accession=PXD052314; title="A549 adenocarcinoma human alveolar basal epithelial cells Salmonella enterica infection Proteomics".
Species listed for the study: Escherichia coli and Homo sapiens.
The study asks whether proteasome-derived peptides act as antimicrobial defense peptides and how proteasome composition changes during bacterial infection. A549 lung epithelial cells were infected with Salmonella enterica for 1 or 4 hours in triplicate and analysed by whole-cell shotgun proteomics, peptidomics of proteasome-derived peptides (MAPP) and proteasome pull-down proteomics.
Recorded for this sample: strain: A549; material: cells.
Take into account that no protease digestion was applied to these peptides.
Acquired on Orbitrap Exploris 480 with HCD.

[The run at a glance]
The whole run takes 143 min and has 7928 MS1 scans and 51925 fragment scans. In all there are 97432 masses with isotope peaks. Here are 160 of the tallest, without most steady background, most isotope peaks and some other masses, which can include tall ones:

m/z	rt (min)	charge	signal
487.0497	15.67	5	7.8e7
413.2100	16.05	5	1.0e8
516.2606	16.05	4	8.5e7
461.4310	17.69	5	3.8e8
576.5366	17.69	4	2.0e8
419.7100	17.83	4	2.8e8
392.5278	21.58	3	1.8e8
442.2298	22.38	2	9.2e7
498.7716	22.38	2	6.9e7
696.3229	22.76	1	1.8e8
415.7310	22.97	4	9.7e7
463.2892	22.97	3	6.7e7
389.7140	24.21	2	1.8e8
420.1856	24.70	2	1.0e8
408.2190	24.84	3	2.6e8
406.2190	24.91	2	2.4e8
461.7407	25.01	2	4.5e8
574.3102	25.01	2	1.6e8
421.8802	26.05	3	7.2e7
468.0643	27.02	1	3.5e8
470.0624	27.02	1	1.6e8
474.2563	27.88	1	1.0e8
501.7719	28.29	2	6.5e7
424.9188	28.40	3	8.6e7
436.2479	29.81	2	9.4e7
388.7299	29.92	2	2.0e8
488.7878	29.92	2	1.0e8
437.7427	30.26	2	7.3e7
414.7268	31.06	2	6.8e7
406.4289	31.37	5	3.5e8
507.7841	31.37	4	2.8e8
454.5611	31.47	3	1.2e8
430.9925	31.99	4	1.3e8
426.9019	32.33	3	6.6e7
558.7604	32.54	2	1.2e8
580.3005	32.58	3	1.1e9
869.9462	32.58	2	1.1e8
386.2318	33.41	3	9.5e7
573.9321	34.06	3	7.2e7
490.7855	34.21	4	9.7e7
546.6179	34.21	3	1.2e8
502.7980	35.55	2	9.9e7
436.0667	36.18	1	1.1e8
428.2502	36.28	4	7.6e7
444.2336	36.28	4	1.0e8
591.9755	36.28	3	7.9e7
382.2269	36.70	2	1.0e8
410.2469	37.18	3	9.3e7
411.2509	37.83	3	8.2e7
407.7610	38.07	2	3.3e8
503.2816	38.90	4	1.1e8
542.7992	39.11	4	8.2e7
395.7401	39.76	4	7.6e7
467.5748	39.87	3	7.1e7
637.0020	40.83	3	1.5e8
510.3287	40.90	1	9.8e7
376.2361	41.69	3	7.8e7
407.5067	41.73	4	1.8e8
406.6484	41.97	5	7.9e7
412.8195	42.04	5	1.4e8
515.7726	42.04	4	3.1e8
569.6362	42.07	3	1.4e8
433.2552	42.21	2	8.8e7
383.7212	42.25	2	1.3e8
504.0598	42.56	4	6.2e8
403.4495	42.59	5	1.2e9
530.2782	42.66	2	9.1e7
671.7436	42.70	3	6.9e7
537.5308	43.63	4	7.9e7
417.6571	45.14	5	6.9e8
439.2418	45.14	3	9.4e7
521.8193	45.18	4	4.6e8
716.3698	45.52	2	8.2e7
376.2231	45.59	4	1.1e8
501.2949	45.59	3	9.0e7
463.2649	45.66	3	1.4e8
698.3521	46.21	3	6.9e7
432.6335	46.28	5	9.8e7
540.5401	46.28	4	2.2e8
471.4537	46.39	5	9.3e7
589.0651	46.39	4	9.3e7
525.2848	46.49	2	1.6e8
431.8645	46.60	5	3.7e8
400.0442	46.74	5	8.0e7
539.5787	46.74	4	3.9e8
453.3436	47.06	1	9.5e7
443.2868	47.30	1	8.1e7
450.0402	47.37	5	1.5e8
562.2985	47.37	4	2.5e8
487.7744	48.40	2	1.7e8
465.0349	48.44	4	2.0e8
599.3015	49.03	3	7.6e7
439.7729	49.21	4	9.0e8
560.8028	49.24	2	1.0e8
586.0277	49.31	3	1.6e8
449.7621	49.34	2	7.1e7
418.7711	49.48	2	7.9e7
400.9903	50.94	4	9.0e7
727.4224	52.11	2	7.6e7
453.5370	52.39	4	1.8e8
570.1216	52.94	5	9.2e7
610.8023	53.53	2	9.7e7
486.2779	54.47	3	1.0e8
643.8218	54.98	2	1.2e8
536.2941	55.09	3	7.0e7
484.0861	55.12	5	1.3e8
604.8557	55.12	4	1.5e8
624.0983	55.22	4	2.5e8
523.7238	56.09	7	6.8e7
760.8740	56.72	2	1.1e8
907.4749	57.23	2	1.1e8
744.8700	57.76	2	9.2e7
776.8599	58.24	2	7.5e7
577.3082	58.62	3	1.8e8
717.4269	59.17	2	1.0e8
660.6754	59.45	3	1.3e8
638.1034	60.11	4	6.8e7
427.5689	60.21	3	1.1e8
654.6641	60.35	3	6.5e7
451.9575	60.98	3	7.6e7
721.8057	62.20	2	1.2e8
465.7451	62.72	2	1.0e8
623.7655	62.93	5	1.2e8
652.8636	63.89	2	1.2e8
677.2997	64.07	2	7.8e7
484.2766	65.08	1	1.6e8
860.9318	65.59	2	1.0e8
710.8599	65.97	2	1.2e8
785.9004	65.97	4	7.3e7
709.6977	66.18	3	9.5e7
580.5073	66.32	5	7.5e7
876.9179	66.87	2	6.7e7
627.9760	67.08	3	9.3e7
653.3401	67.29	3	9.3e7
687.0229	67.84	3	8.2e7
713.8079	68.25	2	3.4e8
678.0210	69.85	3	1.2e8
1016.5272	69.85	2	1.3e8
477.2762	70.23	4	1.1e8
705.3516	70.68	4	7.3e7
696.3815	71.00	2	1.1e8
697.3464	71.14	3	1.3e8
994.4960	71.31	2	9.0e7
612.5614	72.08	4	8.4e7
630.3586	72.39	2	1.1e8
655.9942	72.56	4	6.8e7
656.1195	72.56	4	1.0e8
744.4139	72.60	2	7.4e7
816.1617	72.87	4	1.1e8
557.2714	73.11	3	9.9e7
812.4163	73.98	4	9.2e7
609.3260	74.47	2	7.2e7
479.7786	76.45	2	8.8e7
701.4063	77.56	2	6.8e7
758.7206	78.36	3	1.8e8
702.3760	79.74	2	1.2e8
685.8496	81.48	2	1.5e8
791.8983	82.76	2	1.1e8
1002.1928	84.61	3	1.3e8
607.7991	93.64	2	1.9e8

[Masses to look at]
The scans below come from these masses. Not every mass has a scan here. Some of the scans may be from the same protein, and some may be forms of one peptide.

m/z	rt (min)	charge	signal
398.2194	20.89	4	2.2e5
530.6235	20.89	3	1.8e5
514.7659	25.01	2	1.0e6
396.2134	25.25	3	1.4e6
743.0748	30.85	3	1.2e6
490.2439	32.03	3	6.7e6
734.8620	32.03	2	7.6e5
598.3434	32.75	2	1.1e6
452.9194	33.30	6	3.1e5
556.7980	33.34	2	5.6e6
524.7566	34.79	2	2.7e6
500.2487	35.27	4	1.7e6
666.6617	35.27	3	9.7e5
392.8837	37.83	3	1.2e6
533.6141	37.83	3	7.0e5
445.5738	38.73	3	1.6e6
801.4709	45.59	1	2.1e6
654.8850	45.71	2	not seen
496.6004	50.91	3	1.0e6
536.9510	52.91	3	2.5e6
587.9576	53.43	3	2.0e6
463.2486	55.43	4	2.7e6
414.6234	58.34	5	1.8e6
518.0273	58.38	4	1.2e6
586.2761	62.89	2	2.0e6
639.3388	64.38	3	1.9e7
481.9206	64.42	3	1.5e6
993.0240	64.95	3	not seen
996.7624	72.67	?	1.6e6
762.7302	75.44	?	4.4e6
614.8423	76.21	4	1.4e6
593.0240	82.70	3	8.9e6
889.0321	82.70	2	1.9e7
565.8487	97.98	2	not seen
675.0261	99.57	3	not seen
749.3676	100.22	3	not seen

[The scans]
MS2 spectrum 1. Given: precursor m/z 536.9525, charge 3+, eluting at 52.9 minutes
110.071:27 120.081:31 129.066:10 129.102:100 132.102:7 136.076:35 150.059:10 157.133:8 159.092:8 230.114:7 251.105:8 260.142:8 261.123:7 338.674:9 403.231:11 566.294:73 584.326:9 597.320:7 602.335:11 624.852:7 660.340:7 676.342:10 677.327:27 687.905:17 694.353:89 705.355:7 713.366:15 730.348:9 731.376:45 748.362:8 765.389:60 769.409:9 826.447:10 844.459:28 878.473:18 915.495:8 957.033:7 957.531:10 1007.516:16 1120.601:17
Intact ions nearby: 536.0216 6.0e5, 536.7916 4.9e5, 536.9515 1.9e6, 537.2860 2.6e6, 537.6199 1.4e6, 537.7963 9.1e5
Fragment annotation: 403.231 y3, 566.294 y4, 694.353 y5, 765.389 y6, 878.473 y7, 1007.516 y8, 1120.601 y9, 624.852 y10++, 769.409 y13++, 129.066 b2, 230.114 b3, 602.335 b6, 731.376 b7, 844.459 b8, 915.495 b9, 676.342 y5-H2O, 677.327 y5-NH3, 338.674 y5-H2O++, 748.362 y6-NH3, 584.326 b6-H2O, 713.366 b7-H2O, 826.447 b8-H2O, 260.142 int. MK, 136.076 immonium Y
Putative peptide: AGTMKLELAQYREV, secure
Protein: ATP synthase F(1) complex subunit alpha, mitochondrial (ATP5F1A, P25705)

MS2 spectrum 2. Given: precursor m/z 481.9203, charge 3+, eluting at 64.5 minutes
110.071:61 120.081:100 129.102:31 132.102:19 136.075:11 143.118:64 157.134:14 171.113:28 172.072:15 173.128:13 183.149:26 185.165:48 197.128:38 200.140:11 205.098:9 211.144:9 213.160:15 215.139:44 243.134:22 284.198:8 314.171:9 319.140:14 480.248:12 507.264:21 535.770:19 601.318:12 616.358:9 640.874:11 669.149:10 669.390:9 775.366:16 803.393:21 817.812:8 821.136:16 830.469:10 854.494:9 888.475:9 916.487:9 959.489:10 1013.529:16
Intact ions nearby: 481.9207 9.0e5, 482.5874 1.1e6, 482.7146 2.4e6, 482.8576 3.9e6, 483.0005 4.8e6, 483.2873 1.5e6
Fragment annotation: 775.366 y6, 959.489 y8, 480.248 y8++, 601.318 y10++, 243.134 b2, 669.390 b6, 535.770 y9-H2O++, 215.139 a2, 314.171 int. LEA, 110.071 immonium H, 120.081 immonium F
Putative peptide: ELLEALTKHFQD, probable
Protein: X-ray repair cross-complementing protein 6 (XRCC6, P12956)

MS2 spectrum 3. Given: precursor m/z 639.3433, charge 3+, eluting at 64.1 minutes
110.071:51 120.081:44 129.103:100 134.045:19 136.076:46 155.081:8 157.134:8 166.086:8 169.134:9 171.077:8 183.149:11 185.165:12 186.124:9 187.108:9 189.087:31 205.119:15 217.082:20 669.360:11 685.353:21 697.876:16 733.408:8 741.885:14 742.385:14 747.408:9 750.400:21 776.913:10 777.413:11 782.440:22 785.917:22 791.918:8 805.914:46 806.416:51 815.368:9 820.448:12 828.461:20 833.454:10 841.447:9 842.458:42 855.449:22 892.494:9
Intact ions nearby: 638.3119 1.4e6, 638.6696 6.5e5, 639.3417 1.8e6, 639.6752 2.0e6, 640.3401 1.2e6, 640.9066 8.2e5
Fragment annotation: 134.045 y1, 186.124 b2, 685.353 b6, 785.917 b14++, 842.458 b15++, 776.913 b14-H2O++, 833.454 b15-H2O++, 120.081 immonium F, 777.413 b14-H2O++ M+1
Putative peptide: KGLQEEPVEGFRVTLVD, probable
Protein: Ubiquitin-conjugating enzyme E2 R1 (CDC34, P49427)

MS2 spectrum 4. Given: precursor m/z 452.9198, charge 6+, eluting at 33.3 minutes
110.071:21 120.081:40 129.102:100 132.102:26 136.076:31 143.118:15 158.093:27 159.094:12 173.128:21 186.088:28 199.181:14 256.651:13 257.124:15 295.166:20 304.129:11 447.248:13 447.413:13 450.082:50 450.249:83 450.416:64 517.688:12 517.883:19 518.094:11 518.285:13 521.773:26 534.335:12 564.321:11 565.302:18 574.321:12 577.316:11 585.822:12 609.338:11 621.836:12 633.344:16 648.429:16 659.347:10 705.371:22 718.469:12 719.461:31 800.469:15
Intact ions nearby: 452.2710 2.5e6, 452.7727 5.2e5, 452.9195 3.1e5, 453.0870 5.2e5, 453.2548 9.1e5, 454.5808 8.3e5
Fragment annotation: 257.124 y2, 256.651 y4++, 521.773 y9++, 585.822 y10++, 659.347 y11++, 577.316 y10-NH3++, 633.344 b10-NH3++, 450.082 parent-NH3^6, 110.071 immonium H, 120.081 immonium F, 136.076 immonium Y, 450.249 parent-NH3^6 M+1, 450.416 parent-NH3^6 M+2
Putative peptide: KERIGHRYIEIFKSSRAEVRTH, uncertain
Protein: Heterogeneous nuclear ribonucleoprotein H (HNRNPH1, P31943) (or a close relative), if the peptide is right

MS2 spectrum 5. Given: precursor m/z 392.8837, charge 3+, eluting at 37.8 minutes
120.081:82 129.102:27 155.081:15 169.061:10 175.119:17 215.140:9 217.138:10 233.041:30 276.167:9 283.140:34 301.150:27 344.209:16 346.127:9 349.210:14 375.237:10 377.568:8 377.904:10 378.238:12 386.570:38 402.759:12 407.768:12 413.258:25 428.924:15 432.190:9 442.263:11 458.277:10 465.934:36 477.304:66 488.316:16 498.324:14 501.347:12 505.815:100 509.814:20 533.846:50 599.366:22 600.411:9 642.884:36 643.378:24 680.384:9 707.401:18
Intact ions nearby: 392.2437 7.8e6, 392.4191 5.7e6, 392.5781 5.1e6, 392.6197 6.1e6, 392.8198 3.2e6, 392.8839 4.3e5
Fragment annotation: 175.119 y1, 501.347 y4, 600.411 y5, 402.759 y7++, 458.277 y8-H2O++, 169.061 b2-H2O, 120.081 immonium F
Putative peptide: EGGEGFVVKVR, probable
Protein: Heterogeneous nuclear ribonucleoprotein H (HNRNPH1, P31943)

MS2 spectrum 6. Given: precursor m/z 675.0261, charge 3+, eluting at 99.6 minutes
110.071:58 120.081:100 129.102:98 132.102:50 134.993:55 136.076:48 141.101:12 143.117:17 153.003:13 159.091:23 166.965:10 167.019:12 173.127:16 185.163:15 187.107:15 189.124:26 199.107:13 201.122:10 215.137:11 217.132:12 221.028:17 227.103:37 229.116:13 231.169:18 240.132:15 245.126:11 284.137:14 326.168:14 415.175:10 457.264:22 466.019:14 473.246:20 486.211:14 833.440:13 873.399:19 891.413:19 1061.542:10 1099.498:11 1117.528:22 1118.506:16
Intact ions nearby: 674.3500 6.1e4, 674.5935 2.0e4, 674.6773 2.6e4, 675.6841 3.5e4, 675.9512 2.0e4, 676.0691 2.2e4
Fragment annotation: none
Putative peptide: no reliable match

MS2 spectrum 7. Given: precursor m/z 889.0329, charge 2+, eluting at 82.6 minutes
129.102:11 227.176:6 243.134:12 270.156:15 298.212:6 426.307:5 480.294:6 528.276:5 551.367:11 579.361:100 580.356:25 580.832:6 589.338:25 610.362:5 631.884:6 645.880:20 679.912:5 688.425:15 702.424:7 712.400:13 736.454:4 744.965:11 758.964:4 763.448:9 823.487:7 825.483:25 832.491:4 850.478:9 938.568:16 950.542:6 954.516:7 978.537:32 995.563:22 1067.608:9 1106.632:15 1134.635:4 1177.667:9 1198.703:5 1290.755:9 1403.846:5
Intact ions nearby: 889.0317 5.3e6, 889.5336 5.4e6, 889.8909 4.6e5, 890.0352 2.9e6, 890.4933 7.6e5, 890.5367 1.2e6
Fragment annotation: 1198.703 y11, 270.156 b2, 480.294 b4, 579.361 b5, 763.448 b7, 850.478 b8, 978.537 b9, 1106.632 b10, 1177.667 b11, 589.338 b11++, 1290.755 b12, 645.880 b12++, 1403.846 b13, 702.424 b13++, 758.964 b14++, 823.487 b15++, 243.134 y2-H2O, 551.367 a5, 950.542 a9, 227.176 int. LL, 298.212 int. ALL, 426.307 int. KALL, 528.276 int. PSSQK
Putative peptide: [+42.0106]-ARPLVPSSQKALLLEL, secure
Protein: Ubiquitin-conjugating enzyme E2 R1 (CDC34, P49427)

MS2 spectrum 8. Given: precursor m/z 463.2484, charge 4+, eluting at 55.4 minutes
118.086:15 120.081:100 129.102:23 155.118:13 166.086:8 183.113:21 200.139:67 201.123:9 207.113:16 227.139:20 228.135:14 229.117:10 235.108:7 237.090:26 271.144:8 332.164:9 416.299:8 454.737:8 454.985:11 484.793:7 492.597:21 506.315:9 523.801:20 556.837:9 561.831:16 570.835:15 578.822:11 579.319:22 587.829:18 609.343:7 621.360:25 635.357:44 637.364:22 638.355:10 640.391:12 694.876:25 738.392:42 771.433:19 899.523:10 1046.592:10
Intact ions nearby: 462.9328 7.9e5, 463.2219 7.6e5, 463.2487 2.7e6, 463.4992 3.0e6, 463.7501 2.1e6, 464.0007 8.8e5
Fragment annotation: 416.299 y3, 640.391 y5, 771.433 y6, 899.523 y7, 1046.592 y8, 523.801 y8++, 587.829 y9++, 637.364 y10++, 694.876 y11++, 738.392 y12++, 492.597 y12+++, 579.319 y14+++, 228.135 b2, 578.822 y9-H2O++, 200.139 a2, 207.113 int. FS-CO, 235.108 int. FS, 120.081 immonium F
Putative peptide: NLFSDVQFKMSHKRI, secure
Protein: X-ray repair cross-complementing protein 6 (XRCC6, P12956)

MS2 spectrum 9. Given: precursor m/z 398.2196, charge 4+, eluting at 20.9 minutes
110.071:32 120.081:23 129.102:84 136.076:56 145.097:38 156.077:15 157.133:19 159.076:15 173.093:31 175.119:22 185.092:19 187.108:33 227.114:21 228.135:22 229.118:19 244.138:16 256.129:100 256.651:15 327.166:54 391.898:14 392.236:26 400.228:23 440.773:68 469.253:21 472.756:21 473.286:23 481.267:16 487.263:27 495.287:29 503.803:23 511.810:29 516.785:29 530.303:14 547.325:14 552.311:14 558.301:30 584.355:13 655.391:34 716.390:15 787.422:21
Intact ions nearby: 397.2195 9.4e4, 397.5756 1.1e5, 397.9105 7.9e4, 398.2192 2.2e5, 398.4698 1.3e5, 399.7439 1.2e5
Fragment annotation: 481.267 y8++, 516.785 y9++, 552.311 y10++, 244.138 b2, 400.228 b4, 487.263 b5, 558.301 b6, 228.135 y2-H2O, 229.118 y2-NH3, 472.756 y8-NH3++, 227.114 b2-NH3, 469.253 b5-H2O, 530.303 a6
Putative peptide: SRVGSAAQTRAMKQV, probable
Protein: ATP synthase F(1) complex subunit alpha, mitochondrial (ATP5F1A, P25705)

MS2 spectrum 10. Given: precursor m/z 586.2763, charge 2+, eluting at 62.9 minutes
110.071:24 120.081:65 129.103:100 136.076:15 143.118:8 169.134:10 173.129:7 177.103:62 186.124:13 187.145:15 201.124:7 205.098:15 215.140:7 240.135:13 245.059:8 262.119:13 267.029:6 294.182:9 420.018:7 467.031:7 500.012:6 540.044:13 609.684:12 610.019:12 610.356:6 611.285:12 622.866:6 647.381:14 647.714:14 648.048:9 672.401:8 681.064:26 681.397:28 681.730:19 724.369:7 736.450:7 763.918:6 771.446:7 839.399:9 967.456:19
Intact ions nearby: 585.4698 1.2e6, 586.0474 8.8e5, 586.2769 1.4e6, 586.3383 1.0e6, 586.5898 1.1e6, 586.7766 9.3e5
Fragment annotation: none
Putative peptide: not identified

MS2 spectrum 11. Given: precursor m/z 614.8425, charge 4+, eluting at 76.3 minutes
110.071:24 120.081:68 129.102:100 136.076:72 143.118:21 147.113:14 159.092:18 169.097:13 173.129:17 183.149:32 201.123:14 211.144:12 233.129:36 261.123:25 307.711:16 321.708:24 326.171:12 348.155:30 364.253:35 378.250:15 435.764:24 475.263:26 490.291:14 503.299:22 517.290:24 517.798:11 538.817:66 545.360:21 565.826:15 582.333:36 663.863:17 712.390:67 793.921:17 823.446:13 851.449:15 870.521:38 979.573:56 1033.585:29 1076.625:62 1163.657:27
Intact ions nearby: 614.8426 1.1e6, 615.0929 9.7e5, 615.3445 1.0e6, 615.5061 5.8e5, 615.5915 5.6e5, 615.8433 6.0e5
Fragment annotation: 147.113 y1, 979.573 y8, 490.291 y8++, 1076.625 y9, 538.817 y9++, 1163.657 y10, 582.333 y10++, 663.863 y11++, 712.390 y12++, 475.263 y12+++, 793.921 y13++, 545.360 b4, 321.708 b5++, 378.250 b6++, 870.521 b7, 435.764 b7++, 1033.585 b8, 565.826 b9++, 823.446 b14++, 129.102 y1-H2O, 169.097 int. PA, 183.149 int. PI-CO, 211.144 int. PI, 233.129 int. YP-CO, 261.123 int. YP, 326.171 int. PID, 348.155 int. PYS, 120.081 immonium F, 136.076 immonium Y
Putative peptide: RLKFPIDYPYSPPAFRFLTK, secure
Protein: Ubiquitin-conjugating enzyme E2 R1 (CDC34, P49427)

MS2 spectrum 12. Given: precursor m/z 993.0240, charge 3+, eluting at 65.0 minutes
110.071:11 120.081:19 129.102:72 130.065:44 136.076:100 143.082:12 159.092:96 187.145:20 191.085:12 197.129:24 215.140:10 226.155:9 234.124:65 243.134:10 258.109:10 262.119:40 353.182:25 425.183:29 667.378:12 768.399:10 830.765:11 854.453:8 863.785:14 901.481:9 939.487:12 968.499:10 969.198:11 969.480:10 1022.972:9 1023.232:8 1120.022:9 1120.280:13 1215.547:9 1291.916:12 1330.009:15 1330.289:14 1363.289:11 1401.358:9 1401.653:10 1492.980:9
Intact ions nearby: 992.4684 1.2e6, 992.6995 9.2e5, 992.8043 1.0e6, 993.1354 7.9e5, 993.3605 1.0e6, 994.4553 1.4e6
Fragment annotation: none
Putative peptide: not identified

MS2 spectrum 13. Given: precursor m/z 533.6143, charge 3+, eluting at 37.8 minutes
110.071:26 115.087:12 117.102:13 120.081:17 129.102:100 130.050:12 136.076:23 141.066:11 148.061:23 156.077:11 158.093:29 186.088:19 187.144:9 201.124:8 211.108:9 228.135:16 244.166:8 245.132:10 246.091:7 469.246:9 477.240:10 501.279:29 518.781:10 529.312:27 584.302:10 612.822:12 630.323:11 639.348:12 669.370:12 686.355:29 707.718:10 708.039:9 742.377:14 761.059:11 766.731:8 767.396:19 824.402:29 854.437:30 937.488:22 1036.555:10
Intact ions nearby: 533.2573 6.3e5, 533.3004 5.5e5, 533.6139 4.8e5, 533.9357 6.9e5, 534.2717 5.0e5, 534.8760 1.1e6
Fragment annotation: 639.348 y5, 854.437 y7, 612.822 y11++, 686.355 y12++, 228.135 b2, 158.093 y1-NH3, 211.108 b2-NH3, 120.081 immonium F, 136.076 immonium Y
Putative peptide: VQFGANKSQYSLTR, probable
Protein: Ubiquitin-conjugating enzyme E2 Q1 (UBE2Q1, Q7Z7E8)
Another precursor seems to contribute: NANMMVLGHEPRQT, 3+, precursor 533.26. Ions: 186.088 b2, 501.279 y4, 630.323 y5, 824.402 y7, 937.488 y8, 1036.555 y9

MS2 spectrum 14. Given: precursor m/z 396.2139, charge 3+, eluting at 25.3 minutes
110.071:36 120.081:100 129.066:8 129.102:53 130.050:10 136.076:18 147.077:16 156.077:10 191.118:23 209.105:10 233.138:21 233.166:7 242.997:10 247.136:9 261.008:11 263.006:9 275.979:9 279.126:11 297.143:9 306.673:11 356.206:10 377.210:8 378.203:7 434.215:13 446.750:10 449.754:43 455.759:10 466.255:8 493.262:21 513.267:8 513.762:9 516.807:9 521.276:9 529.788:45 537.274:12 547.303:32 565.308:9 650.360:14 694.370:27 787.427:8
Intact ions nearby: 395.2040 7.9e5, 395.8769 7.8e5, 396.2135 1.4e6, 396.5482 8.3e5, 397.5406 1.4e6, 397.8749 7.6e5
Fragment annotation: 147.077 y1, 434.215 y3, 547.303 y4, 694.370 y5, 529.788 y8++, 565.308 y9++, 129.066 b2, 356.206 b4, 493.262 b5, 247.136 b5++, 377.210 b7++, 130.050 y1-NH3, 521.276 y8-NH3++, 446.750 b8-NH3++, 110.071 immonium H, 120.081 immonium F
Putative peptide: GAARHFLRMQ, secure
Protein: Heat shock protein 75 kDa, mitochondrial (TRAP1, Q12931)

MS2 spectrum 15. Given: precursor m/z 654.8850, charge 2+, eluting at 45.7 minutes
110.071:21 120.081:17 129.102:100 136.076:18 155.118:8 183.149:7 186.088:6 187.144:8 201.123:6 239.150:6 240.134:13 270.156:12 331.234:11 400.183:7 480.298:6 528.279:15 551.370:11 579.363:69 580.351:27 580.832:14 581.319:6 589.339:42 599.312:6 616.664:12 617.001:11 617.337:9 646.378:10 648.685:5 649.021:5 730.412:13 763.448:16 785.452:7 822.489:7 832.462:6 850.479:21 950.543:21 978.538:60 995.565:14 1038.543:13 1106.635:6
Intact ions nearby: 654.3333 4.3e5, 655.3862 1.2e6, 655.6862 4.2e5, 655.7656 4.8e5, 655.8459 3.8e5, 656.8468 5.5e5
Compared with scan 7, this peptide measures about 468.30 Da lighter. The peaks in common include scan 7's b2, b4, b5, b7, b8, b9, b10 and b11++. Shifted by that mass: scan 7's y11 to 730.412 (y7 here).
Fragment annotation: 331.234 y3, 730.412 y7, 270.156 b2, 480.298 b4, 579.363 b5, 763.448 b7, 850.479 b8, 978.538 b9, 1106.635 b10, 589.339 b11++, 832.462 b8-H2O, 580.832 b11-NH3++, 551.370 a5, 822.489 a8, 950.543 a9, 646.378 parent-NH3++, 400.183 int. PSSQ, 528.279 int. PSSQK, 599.312 int. PSSQKA
Putative peptide: [+42.0106]-ARPLVPSSQKAL, secure
Protein: Ubiquitin-conjugating enzyme E2 R1 (CDC34, P49427)

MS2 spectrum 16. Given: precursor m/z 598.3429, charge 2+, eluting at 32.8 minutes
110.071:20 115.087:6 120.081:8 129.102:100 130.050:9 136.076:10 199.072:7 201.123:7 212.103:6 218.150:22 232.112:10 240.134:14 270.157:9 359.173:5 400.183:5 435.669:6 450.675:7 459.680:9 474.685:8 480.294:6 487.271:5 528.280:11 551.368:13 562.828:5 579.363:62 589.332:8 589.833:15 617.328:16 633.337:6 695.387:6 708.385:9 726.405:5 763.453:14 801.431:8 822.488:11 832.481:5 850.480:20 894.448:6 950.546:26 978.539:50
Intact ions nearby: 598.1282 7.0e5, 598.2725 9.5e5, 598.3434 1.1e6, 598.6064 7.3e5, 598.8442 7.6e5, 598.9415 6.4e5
Against scan 15, the neutral mass is about 113.08 Da lighter. Recurring here: that scan's b2, b4, b5, b7, b8 and b9. Moved by the same mass: scan 15's y3 to 218.150 (y2 here), y7 to 617.328 (y6 here).
Fragment annotation: 218.150 y2, 617.328 y6, 270.157 b2, 480.294 b4, 579.363 b5, 763.453 b7, 850.480 b8, 978.539 b9, 201.123 y2-NH3, 551.368 a5, 822.488 a8, 950.546 a9, 589.833 parent-NH3++, 400.183 int. PSSQ, 528.280 int. PSSQK
Putative peptide: [+42.0106]-ARPLVPSSQKA, secure
Protein: Ubiquitin-conjugating enzyme E2 R1 (CDC34, P49427)

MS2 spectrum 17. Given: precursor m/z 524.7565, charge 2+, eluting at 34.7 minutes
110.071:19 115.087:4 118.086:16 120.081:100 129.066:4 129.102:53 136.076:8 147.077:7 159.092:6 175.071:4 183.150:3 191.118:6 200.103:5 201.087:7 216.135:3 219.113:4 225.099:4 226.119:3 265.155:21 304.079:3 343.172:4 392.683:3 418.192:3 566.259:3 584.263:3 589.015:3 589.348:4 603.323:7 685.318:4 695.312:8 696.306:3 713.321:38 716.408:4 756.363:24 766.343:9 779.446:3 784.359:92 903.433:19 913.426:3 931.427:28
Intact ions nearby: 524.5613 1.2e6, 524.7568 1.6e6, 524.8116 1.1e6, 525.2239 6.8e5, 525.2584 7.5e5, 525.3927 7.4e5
Fragment annotation: 118.086 y1, 265.155 y2, 343.172 b3, 713.321 b7, 784.359 b8, 392.683 b8++, 931.427 b9, 695.312 b7-H2O, 766.343 b8-H2O, 913.426 b9-H2O, 756.363 a8, 903.433 a9, 191.118 int. AF-CO, 201.087 int. EA, 219.113 int. AF, 120.081 immonium F
Putative peptide: EGRPSGEAFV, probable
Protein: Heterogeneous nuclear ribonucleoprotein H (HNRNPH1, P31943) (or a close relative)

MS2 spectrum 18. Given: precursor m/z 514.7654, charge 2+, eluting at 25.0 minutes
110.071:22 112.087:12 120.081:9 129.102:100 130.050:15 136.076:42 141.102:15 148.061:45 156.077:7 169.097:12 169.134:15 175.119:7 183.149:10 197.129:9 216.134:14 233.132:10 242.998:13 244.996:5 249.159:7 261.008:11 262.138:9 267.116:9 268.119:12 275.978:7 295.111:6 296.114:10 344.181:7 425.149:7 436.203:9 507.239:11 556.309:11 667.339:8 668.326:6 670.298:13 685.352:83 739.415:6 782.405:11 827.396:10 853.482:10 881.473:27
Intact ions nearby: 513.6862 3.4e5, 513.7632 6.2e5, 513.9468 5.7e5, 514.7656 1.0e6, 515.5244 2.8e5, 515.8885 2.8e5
Fragment annotation: 148.061 y1, 344.181 y3, 556.309 b5, 685.352 b6, 782.405 b7, 881.473 b8, 130.050 y1-H2O, 169.097 b2-NH3, 667.339 b6-H2O, 668.326 b6-NH3, 853.482 a8
Putative peptide: KGLQEEPVE, secure
Protein: Ubiquitin-conjugating enzyme E2 R1 (CDC34, P49427)

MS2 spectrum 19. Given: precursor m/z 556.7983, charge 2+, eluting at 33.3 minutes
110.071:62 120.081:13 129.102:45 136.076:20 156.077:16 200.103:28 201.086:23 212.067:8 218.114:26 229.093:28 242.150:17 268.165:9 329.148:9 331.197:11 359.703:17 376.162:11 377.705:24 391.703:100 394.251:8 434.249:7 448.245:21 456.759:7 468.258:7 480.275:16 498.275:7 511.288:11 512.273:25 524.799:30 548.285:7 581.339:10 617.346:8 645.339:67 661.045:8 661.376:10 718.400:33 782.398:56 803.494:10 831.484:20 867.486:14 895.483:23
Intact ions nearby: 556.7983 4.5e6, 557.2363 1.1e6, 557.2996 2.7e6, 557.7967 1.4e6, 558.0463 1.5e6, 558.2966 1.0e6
Fragment annotation: none
Putative peptide: no confident match

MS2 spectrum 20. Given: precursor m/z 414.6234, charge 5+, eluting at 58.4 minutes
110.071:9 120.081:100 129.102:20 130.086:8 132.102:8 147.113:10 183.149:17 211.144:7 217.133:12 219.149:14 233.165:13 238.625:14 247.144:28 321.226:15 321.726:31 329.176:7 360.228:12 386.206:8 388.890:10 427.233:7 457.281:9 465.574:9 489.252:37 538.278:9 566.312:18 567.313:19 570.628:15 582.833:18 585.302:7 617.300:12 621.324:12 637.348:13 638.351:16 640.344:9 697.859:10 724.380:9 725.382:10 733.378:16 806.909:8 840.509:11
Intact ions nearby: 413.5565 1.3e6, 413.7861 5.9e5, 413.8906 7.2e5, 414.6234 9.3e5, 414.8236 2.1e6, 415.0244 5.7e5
Fragment annotation: 147.113 y1, 621.324 y5, 582.833 y9++, 388.890 y9+++, 640.344 y10++, 427.233 y10+++, 697.859 y11++, 465.574 y11+++, 733.378 y12++, 489.252 y12+++, 806.909 y13++, 538.278 y13+++, 570.628 y14+++, 247.144 b2, 360.228 b3, 457.281 b4, 129.102 y1-H2O, 130.086 y1-NH3, 219.149 a2, 183.149 int. LP-CO, 211.144 int. LP, 120.081 immonium F
Putative peptide: VFLPFADDKRKMPFTEK, secure
Protein: X-ray repair cross-complementing protein 6 (XRCC6, P12956)

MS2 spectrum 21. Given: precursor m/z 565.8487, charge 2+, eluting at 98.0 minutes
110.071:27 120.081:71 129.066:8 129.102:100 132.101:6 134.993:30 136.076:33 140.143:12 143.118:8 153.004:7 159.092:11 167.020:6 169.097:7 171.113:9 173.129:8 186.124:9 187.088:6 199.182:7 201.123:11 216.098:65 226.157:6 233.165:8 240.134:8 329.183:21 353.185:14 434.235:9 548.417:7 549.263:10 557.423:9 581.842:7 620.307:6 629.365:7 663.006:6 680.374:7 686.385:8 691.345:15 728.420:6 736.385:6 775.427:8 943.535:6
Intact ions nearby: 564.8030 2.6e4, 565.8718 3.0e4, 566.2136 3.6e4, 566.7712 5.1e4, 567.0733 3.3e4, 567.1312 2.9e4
Fragment annotation: none
Putative peptide: none found

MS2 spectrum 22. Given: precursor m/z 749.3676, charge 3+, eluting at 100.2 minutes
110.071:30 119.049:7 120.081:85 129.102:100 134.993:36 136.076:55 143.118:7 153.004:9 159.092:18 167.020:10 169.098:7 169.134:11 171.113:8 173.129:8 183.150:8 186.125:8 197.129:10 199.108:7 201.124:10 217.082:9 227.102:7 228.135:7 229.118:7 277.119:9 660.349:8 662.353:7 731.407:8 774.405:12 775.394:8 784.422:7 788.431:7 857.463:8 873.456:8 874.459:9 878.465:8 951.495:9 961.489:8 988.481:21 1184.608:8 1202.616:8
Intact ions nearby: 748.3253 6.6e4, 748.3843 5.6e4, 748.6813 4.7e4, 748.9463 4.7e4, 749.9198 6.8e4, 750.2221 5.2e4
Fragment annotation: none
Putative peptide: unknown

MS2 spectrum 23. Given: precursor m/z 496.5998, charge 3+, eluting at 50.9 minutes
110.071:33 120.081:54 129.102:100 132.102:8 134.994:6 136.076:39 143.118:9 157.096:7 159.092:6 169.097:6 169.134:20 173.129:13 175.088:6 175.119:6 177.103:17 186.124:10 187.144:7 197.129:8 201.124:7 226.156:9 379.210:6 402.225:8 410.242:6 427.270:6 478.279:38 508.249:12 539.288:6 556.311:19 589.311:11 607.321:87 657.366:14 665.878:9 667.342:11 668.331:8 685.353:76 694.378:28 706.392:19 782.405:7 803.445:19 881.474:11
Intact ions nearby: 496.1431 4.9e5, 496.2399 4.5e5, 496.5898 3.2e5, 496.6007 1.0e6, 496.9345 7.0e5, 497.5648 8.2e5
Relative to scan 18, the neutral mass is about 459.26 Da heavier. Shared peaks include that scan's b5, b6, b7 and b8. Moved by the same mass: that scan's y1 to 607.321 (y5 here), y3 to 803.445 (y7 here).
Fragment annotation: 478.279 y4, 607.321 y5, 706.392 y6, 803.445 y7, 402.225 y7++, 186.124 b2, 427.270 b4, 556.311 b5, 685.353 b6, 782.405 b7, 881.474 b8, 589.311 y5-H2O, 169.097 b2-NH3, 410.242 b4-NH3, 539.288 b5-NH3, 667.342 b6-H2O, 668.331 b6-NH3, 169.134 int. PV-CO, 197.129 int. PV, 120.081 immonium F
Putative peptide: KGLQEEPVEGFRV, secure
Protein: Ubiquitin-conjugating enzyme E2 R1 (CDC34, P49427)

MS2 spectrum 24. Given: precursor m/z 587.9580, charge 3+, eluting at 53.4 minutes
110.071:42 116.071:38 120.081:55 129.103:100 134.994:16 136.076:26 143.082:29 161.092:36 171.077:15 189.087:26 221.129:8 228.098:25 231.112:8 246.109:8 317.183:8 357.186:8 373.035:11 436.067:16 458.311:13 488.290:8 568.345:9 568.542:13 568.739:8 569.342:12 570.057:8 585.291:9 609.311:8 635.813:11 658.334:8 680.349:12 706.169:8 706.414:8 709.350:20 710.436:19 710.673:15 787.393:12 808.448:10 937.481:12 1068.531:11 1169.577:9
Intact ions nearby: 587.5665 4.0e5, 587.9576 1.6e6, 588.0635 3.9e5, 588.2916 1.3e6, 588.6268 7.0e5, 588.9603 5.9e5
Fragment annotation: 937.481 y8, 1068.531 y9, 1169.577 y10, 585.291 y10++, 635.813 y11++, 709.350 y12++, 787.393 y13++, 189.087 b2, 171.077 b2-H2O, 161.092 a2, 120.081 immonium F
Putative peptide: TSRFTTMLSTFANRE, probable
Protein: Oviduct-specific glycoprotein (OVGP1, Q12889)

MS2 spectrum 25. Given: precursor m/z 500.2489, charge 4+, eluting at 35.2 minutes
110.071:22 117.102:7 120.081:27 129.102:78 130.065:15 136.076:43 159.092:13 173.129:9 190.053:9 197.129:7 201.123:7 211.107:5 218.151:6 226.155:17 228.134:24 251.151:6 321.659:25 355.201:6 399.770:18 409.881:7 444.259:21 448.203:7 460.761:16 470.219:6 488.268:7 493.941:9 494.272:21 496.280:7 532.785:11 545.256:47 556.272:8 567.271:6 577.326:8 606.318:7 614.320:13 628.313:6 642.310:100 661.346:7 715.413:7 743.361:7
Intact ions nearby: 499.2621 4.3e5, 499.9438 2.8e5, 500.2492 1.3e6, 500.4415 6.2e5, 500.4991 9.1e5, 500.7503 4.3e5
Fragment annotation: 448.203 y4, 545.256 y5, 642.310 y6, 321.659 y6++, 743.361 y7, 228.134 b2, 628.313 b10++, 211.107 b2-NH3, 226.155 int. PK, 251.151 int. IH, 110.071 immonium H, 136.076 immonium Y, 159.092 immonium W
Putative peptide: VQIHEKNGWYTPPKEDG, probable
Protein: Ubiquitin-conjugating enzyme E2 Q1 (UBE2Q1, Q7Z7E8) (or a close relative)

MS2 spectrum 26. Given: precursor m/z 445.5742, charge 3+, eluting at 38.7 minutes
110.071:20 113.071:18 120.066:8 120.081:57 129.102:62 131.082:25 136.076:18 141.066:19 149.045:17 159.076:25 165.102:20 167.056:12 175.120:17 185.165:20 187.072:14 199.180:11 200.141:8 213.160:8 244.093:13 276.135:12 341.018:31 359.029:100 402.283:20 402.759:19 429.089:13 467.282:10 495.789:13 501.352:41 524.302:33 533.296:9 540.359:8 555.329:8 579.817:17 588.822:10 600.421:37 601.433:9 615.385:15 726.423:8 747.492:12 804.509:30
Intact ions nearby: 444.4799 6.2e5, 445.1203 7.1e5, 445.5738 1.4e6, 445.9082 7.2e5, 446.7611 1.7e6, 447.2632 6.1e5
Relative to scan 5, this peptide measures about 158.07 Da heavier. The peaks in common include scan 5's y1, y4, y5 and y7++.
Fragment annotation: 175.120 y1, 402.283 y3, 501.352 y4, 600.421 y5, 747.492 y6, 804.509 y7, 402.759 y7++, 467.282 y8++, 495.789 y9++, 524.302 y10++, 588.822 y11++, 159.076 b2, 579.817 y11-H2O++, 141.066 b2-H2O, 131.082 a2, 187.072 int. EG, 244.093 int. EGG, 120.081 immonium F
Putative peptide: GTEGGEGFVVKVR, secure
Protein: Heterogeneous nuclear ribonucleoprotein H (HNRNPH1, P31943)

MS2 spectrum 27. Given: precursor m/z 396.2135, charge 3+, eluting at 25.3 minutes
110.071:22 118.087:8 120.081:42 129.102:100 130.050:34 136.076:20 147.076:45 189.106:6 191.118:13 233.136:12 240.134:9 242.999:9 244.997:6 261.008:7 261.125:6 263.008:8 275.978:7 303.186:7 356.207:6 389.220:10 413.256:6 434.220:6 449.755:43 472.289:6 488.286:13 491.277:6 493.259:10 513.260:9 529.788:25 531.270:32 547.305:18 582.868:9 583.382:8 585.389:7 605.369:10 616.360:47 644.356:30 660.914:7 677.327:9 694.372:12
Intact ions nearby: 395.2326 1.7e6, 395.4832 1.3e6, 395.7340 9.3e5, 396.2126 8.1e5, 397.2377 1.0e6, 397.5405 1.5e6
Same precursor as scan 14 and at about the same time. The peaks in common include that scan's b4, b5, y1, y3, y4, y5 and y8++.
Fragment annotation: 147.076 y1, 434.220 y3, 547.305 y4, 694.372 y5, 529.788 y8++, 356.207 b4, 493.259 b5, 130.050 y1-NH3, 110.071 immonium H, 120.081 immonium F
Putative peptide: GAARHFLRMQ, secure
Protein: Heat shock protein 75 kDa, mitochondrial (TRAP1, Q12931)

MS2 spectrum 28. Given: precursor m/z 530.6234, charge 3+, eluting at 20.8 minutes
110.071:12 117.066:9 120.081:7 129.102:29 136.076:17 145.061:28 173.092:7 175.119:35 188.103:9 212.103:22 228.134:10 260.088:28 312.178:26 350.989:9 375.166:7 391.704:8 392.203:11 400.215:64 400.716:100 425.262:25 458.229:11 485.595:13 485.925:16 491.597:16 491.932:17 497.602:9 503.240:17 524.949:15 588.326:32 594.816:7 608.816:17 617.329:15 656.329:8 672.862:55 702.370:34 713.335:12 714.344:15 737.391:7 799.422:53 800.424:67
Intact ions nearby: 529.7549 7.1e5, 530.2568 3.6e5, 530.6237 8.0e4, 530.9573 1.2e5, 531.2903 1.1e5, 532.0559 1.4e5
Fragment annotation: 608.816 b12++, 672.862 b13++, 228.134 y2-H2O, 524.949 parent-NH3+++
Putative peptide: SRVGSAAQTRAMKQV, uncertain
Protein: ATP synthase F(1) complex subunit alpha, mitochondrial (ATP5F1A, P25705), if the peptide is right
Another precursor seems to contribute: SGDPNYLHR, 2+, precursor 529.75. Ions: 145.061 b2, 175.119 y1, 260.088 b3, 312.178 y2, 425.262 y3, 588.326 y4, 702.370 y5, 799.422 y6

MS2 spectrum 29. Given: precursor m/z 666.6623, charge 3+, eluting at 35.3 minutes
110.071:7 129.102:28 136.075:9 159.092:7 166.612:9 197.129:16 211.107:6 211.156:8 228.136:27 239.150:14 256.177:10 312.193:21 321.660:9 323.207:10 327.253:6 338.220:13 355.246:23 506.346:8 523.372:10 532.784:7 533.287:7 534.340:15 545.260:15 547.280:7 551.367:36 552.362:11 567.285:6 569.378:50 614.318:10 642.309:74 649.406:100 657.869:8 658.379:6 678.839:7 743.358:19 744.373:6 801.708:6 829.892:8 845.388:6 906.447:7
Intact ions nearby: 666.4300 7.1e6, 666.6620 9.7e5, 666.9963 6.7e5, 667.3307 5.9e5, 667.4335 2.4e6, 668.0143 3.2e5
The same neutral mass as scan 25, at another charge and at about the same time. Recurring here: scan 25's b2, y5, y6, y6++ and y7.
Fragment annotation: 545.260 y5, 642.309 y6, 321.660 y6++, 743.358 y7, 228.136 b2, 678.839 b11++, 211.107 b2-NH3, 323.207 b3-H2O, 110.071 immonium H, 136.075 immonium Y, 159.092 immonium W
Putative peptide: VQIHEKNGWYTPPKEDG, probable
Protein: Ubiquitin-conjugating enzyme E2 Q1 (UBE2Q1, Q7Z7E8) (or a close relative)

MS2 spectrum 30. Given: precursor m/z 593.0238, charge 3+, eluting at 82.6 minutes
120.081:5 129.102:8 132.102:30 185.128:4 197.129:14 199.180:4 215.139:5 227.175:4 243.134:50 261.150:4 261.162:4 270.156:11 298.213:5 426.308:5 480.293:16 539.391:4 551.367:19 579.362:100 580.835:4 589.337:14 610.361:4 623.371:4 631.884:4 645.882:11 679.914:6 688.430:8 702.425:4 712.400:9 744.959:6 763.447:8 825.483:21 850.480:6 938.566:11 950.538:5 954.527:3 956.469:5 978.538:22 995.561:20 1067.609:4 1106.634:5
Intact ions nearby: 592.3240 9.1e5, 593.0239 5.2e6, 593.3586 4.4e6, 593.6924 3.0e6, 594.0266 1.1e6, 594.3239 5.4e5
Same neutral mass as scan 7, at another charge and at about the same time. The peaks in common include scan 7's b5, b7, b8, b9, b10, b11++, b12++ and b13++.
Fragment annotation: 132.102 y1, 270.156 b2, 480.293 b4, 579.362 b5, 763.447 b7, 850.480 b8, 978.538 b9, 1106.634 b10, 589.337 b11++, 645.882 b12++, 702.425 b13++, 243.134 y2-H2O, 551.367 a5, 950.538 a9, 185.128 int. AL, 197.129 int. VP, 199.180 int. LL-CO, 227.175 int. LL, 298.213 int. ALL, 426.308 int. KALL
Putative peptide: [+42.0106]-ARPLVPSSQKALLLEL, secure
Protein: Ubiquitin-conjugating enzyme E2 R1 (CDC34, P49427)

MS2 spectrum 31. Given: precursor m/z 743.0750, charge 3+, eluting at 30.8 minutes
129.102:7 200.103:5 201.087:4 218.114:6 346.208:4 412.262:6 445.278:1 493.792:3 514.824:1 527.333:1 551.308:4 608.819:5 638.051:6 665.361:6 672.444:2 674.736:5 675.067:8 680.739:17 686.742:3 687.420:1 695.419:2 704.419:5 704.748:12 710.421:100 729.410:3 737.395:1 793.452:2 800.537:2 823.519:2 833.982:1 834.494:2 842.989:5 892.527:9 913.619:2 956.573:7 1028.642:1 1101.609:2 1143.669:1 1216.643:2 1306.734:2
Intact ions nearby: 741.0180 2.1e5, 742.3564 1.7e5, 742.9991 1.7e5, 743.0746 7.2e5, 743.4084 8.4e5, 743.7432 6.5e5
Fragment annotation: 1101.609 y10, 551.308 y10++, 1216.643 y11, 608.819 y11++, 729.410 y13++, 793.452 y14++, 737.395 parent-NH3+++
Putative peptide: QREDIKLKDIEHALSVSVF, uncertain
Protein: Torsin-1A (TOR1A, O14656), if the peptide is right

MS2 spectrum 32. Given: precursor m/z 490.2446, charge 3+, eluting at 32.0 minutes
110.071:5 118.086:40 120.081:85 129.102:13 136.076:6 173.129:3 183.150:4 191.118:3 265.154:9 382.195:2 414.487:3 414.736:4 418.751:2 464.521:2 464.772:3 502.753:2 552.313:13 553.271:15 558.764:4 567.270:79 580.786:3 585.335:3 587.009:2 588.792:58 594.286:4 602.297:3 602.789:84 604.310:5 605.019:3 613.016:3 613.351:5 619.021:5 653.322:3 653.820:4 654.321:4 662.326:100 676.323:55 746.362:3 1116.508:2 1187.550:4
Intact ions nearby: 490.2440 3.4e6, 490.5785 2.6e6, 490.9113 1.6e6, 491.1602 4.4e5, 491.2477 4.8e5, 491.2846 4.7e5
Compared with scan 17, the neutral mass is about 420.21 Da heavier. The peaks in common include scan 17's y1 and y2. Shifted by that mass, divided by the ion's charge: that scan's b8++ to 602.789 (b11++ here).
Fragment annotation: 118.086 y1, 265.154 y2, 382.195 b6++, 502.753 b9++, 567.270 b10++, 602.789 b11++, 676.323 b12++, 746.362 b6-NH3, 1116.508 b10-NH3, 1187.550 b11-NH3, 120.081 immonium F, 136.076 immonium Y
Putative peptide: YTREGRPSGEAFV, secure
Protein: Heterogeneous nuclear ribonucleoprotein H (HNRNPH1, P31943) (or a close relative)

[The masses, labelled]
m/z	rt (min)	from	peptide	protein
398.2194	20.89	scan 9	SRVGSAAQTRAMKQV	ATP5F1A
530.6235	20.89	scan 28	SRVGSAAQTRAMKQV (uncertain)	ATP5F1A, if the peptide is right
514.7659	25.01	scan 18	KGLQEEPVE	CDC34
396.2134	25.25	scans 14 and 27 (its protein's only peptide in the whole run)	GAARHFLRMQ	TRAP1 (rests on one peptide)
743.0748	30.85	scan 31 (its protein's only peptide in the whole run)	QREDIKLKDIEHALSVSVF (uncertain)	TOR1A, if the peptide is right (rests on one peptide)
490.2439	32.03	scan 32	YTREGRPSGEAFV	HNRNPH1 (or a close relative)
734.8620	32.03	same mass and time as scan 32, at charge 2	YTREGRPSGEAFV	HNRNPH1 (or a close relative)
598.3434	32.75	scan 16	[+42.0106]-ARPLVPSSQKA	CDC34
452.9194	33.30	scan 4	KERIGHRYIEIFKSSRAEVRTH (uncertain)	HNRNPH1 (or a close relative), if the peptide is right
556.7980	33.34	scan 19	unknown	-
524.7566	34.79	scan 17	EGRPSGEAFV	HNRNPH1 (or a close relative)
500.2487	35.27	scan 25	VQIHEKNGWYTPPKEDG	UBE2Q1 (or a close relative)
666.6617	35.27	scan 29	VQIHEKNGWYTPPKEDG	UBE2Q1 (or a close relative)
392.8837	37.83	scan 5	EGGEGFVVKVR	HNRNPH1
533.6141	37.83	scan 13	VQFGANKSQYSLTR	UBE2Q1
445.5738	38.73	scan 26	GTEGGEGFVVKVR	HNRNPH1
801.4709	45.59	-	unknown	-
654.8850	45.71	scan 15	[+42.0106]-ARPLVPSSQKAL	CDC34
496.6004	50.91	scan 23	KGLQEEPVEGFRV	CDC34
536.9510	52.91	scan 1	AGTMKLELAQYREV	ATP5F1A
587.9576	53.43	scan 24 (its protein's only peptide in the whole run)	TSRFTTMLSTFANRE	OVGP1 (rests on one peptide)
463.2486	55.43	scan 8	NLFSDVQFKMSHKRI	XRCC6
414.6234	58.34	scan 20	VFLPFADDKRKMPFTEK	XRCC6
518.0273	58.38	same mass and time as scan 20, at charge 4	VFLPFADDKRKMPFTEK	XRCC6
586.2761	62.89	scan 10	unknown	-
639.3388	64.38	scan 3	KGLQEEPVEGFRVTLVD	CDC34
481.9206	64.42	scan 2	ELLEALTKHFQD	XRCC6
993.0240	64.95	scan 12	unknown	-
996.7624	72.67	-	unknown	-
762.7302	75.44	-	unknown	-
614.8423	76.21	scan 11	RLKFPIDYPYSPPAFRFLTK	CDC34
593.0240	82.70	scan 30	[+42.0106]-ARPLVPSSQKALLLEL	CDC34
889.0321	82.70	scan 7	[+42.0106]-ARPLVPSSQKALLLEL	CDC34
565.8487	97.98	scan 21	unknown	-
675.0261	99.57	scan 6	unknown	-
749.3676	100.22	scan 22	unknown	-

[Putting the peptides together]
- Scans 1 and 9: 2 peptides of ATP synthase F(1) complex subunit alpha, mitochondrial (ATP5F1A, P25705). These scans cover residues 415-443 of its 553 residues. Scan 28 may belong here too.
- Scans 2, 8 and 20: 3 peptides of X-ray repair cross-complementing protein 6 (XRCC6, P12956). These scans cover residues 152-166, 435-451 and 598-609 of its 609 residues.
- Scans 3, 7, 11, 15, 16, 18, 23 and 30: 7 peptides of Ubiquitin-conjugating enzyme E2 R1 (CDC34, P49427). These scans cover residues 2-34 and 61-80 of its 236 residues.
- Scans 5, 17, 26 and 32: 4 peptides of Heterogeneous nuclear ribonucleoprotein H (HNRNPH1, P31943). These scans cover residues 4-16 and 47-59 of its 449 residues. 2 of the peptides could also come from a close relative. Scan 4 may belong here too.
- Scans 13, 25 and 29: 2 peptides of Ubiquitin-conjugating enzyme E2 Q1 (UBE2Q1, Q7Z7E8). These scans cover residues 384-397 and 406-422 of its 422 residues. 1 of the peptides could also come from a close relative.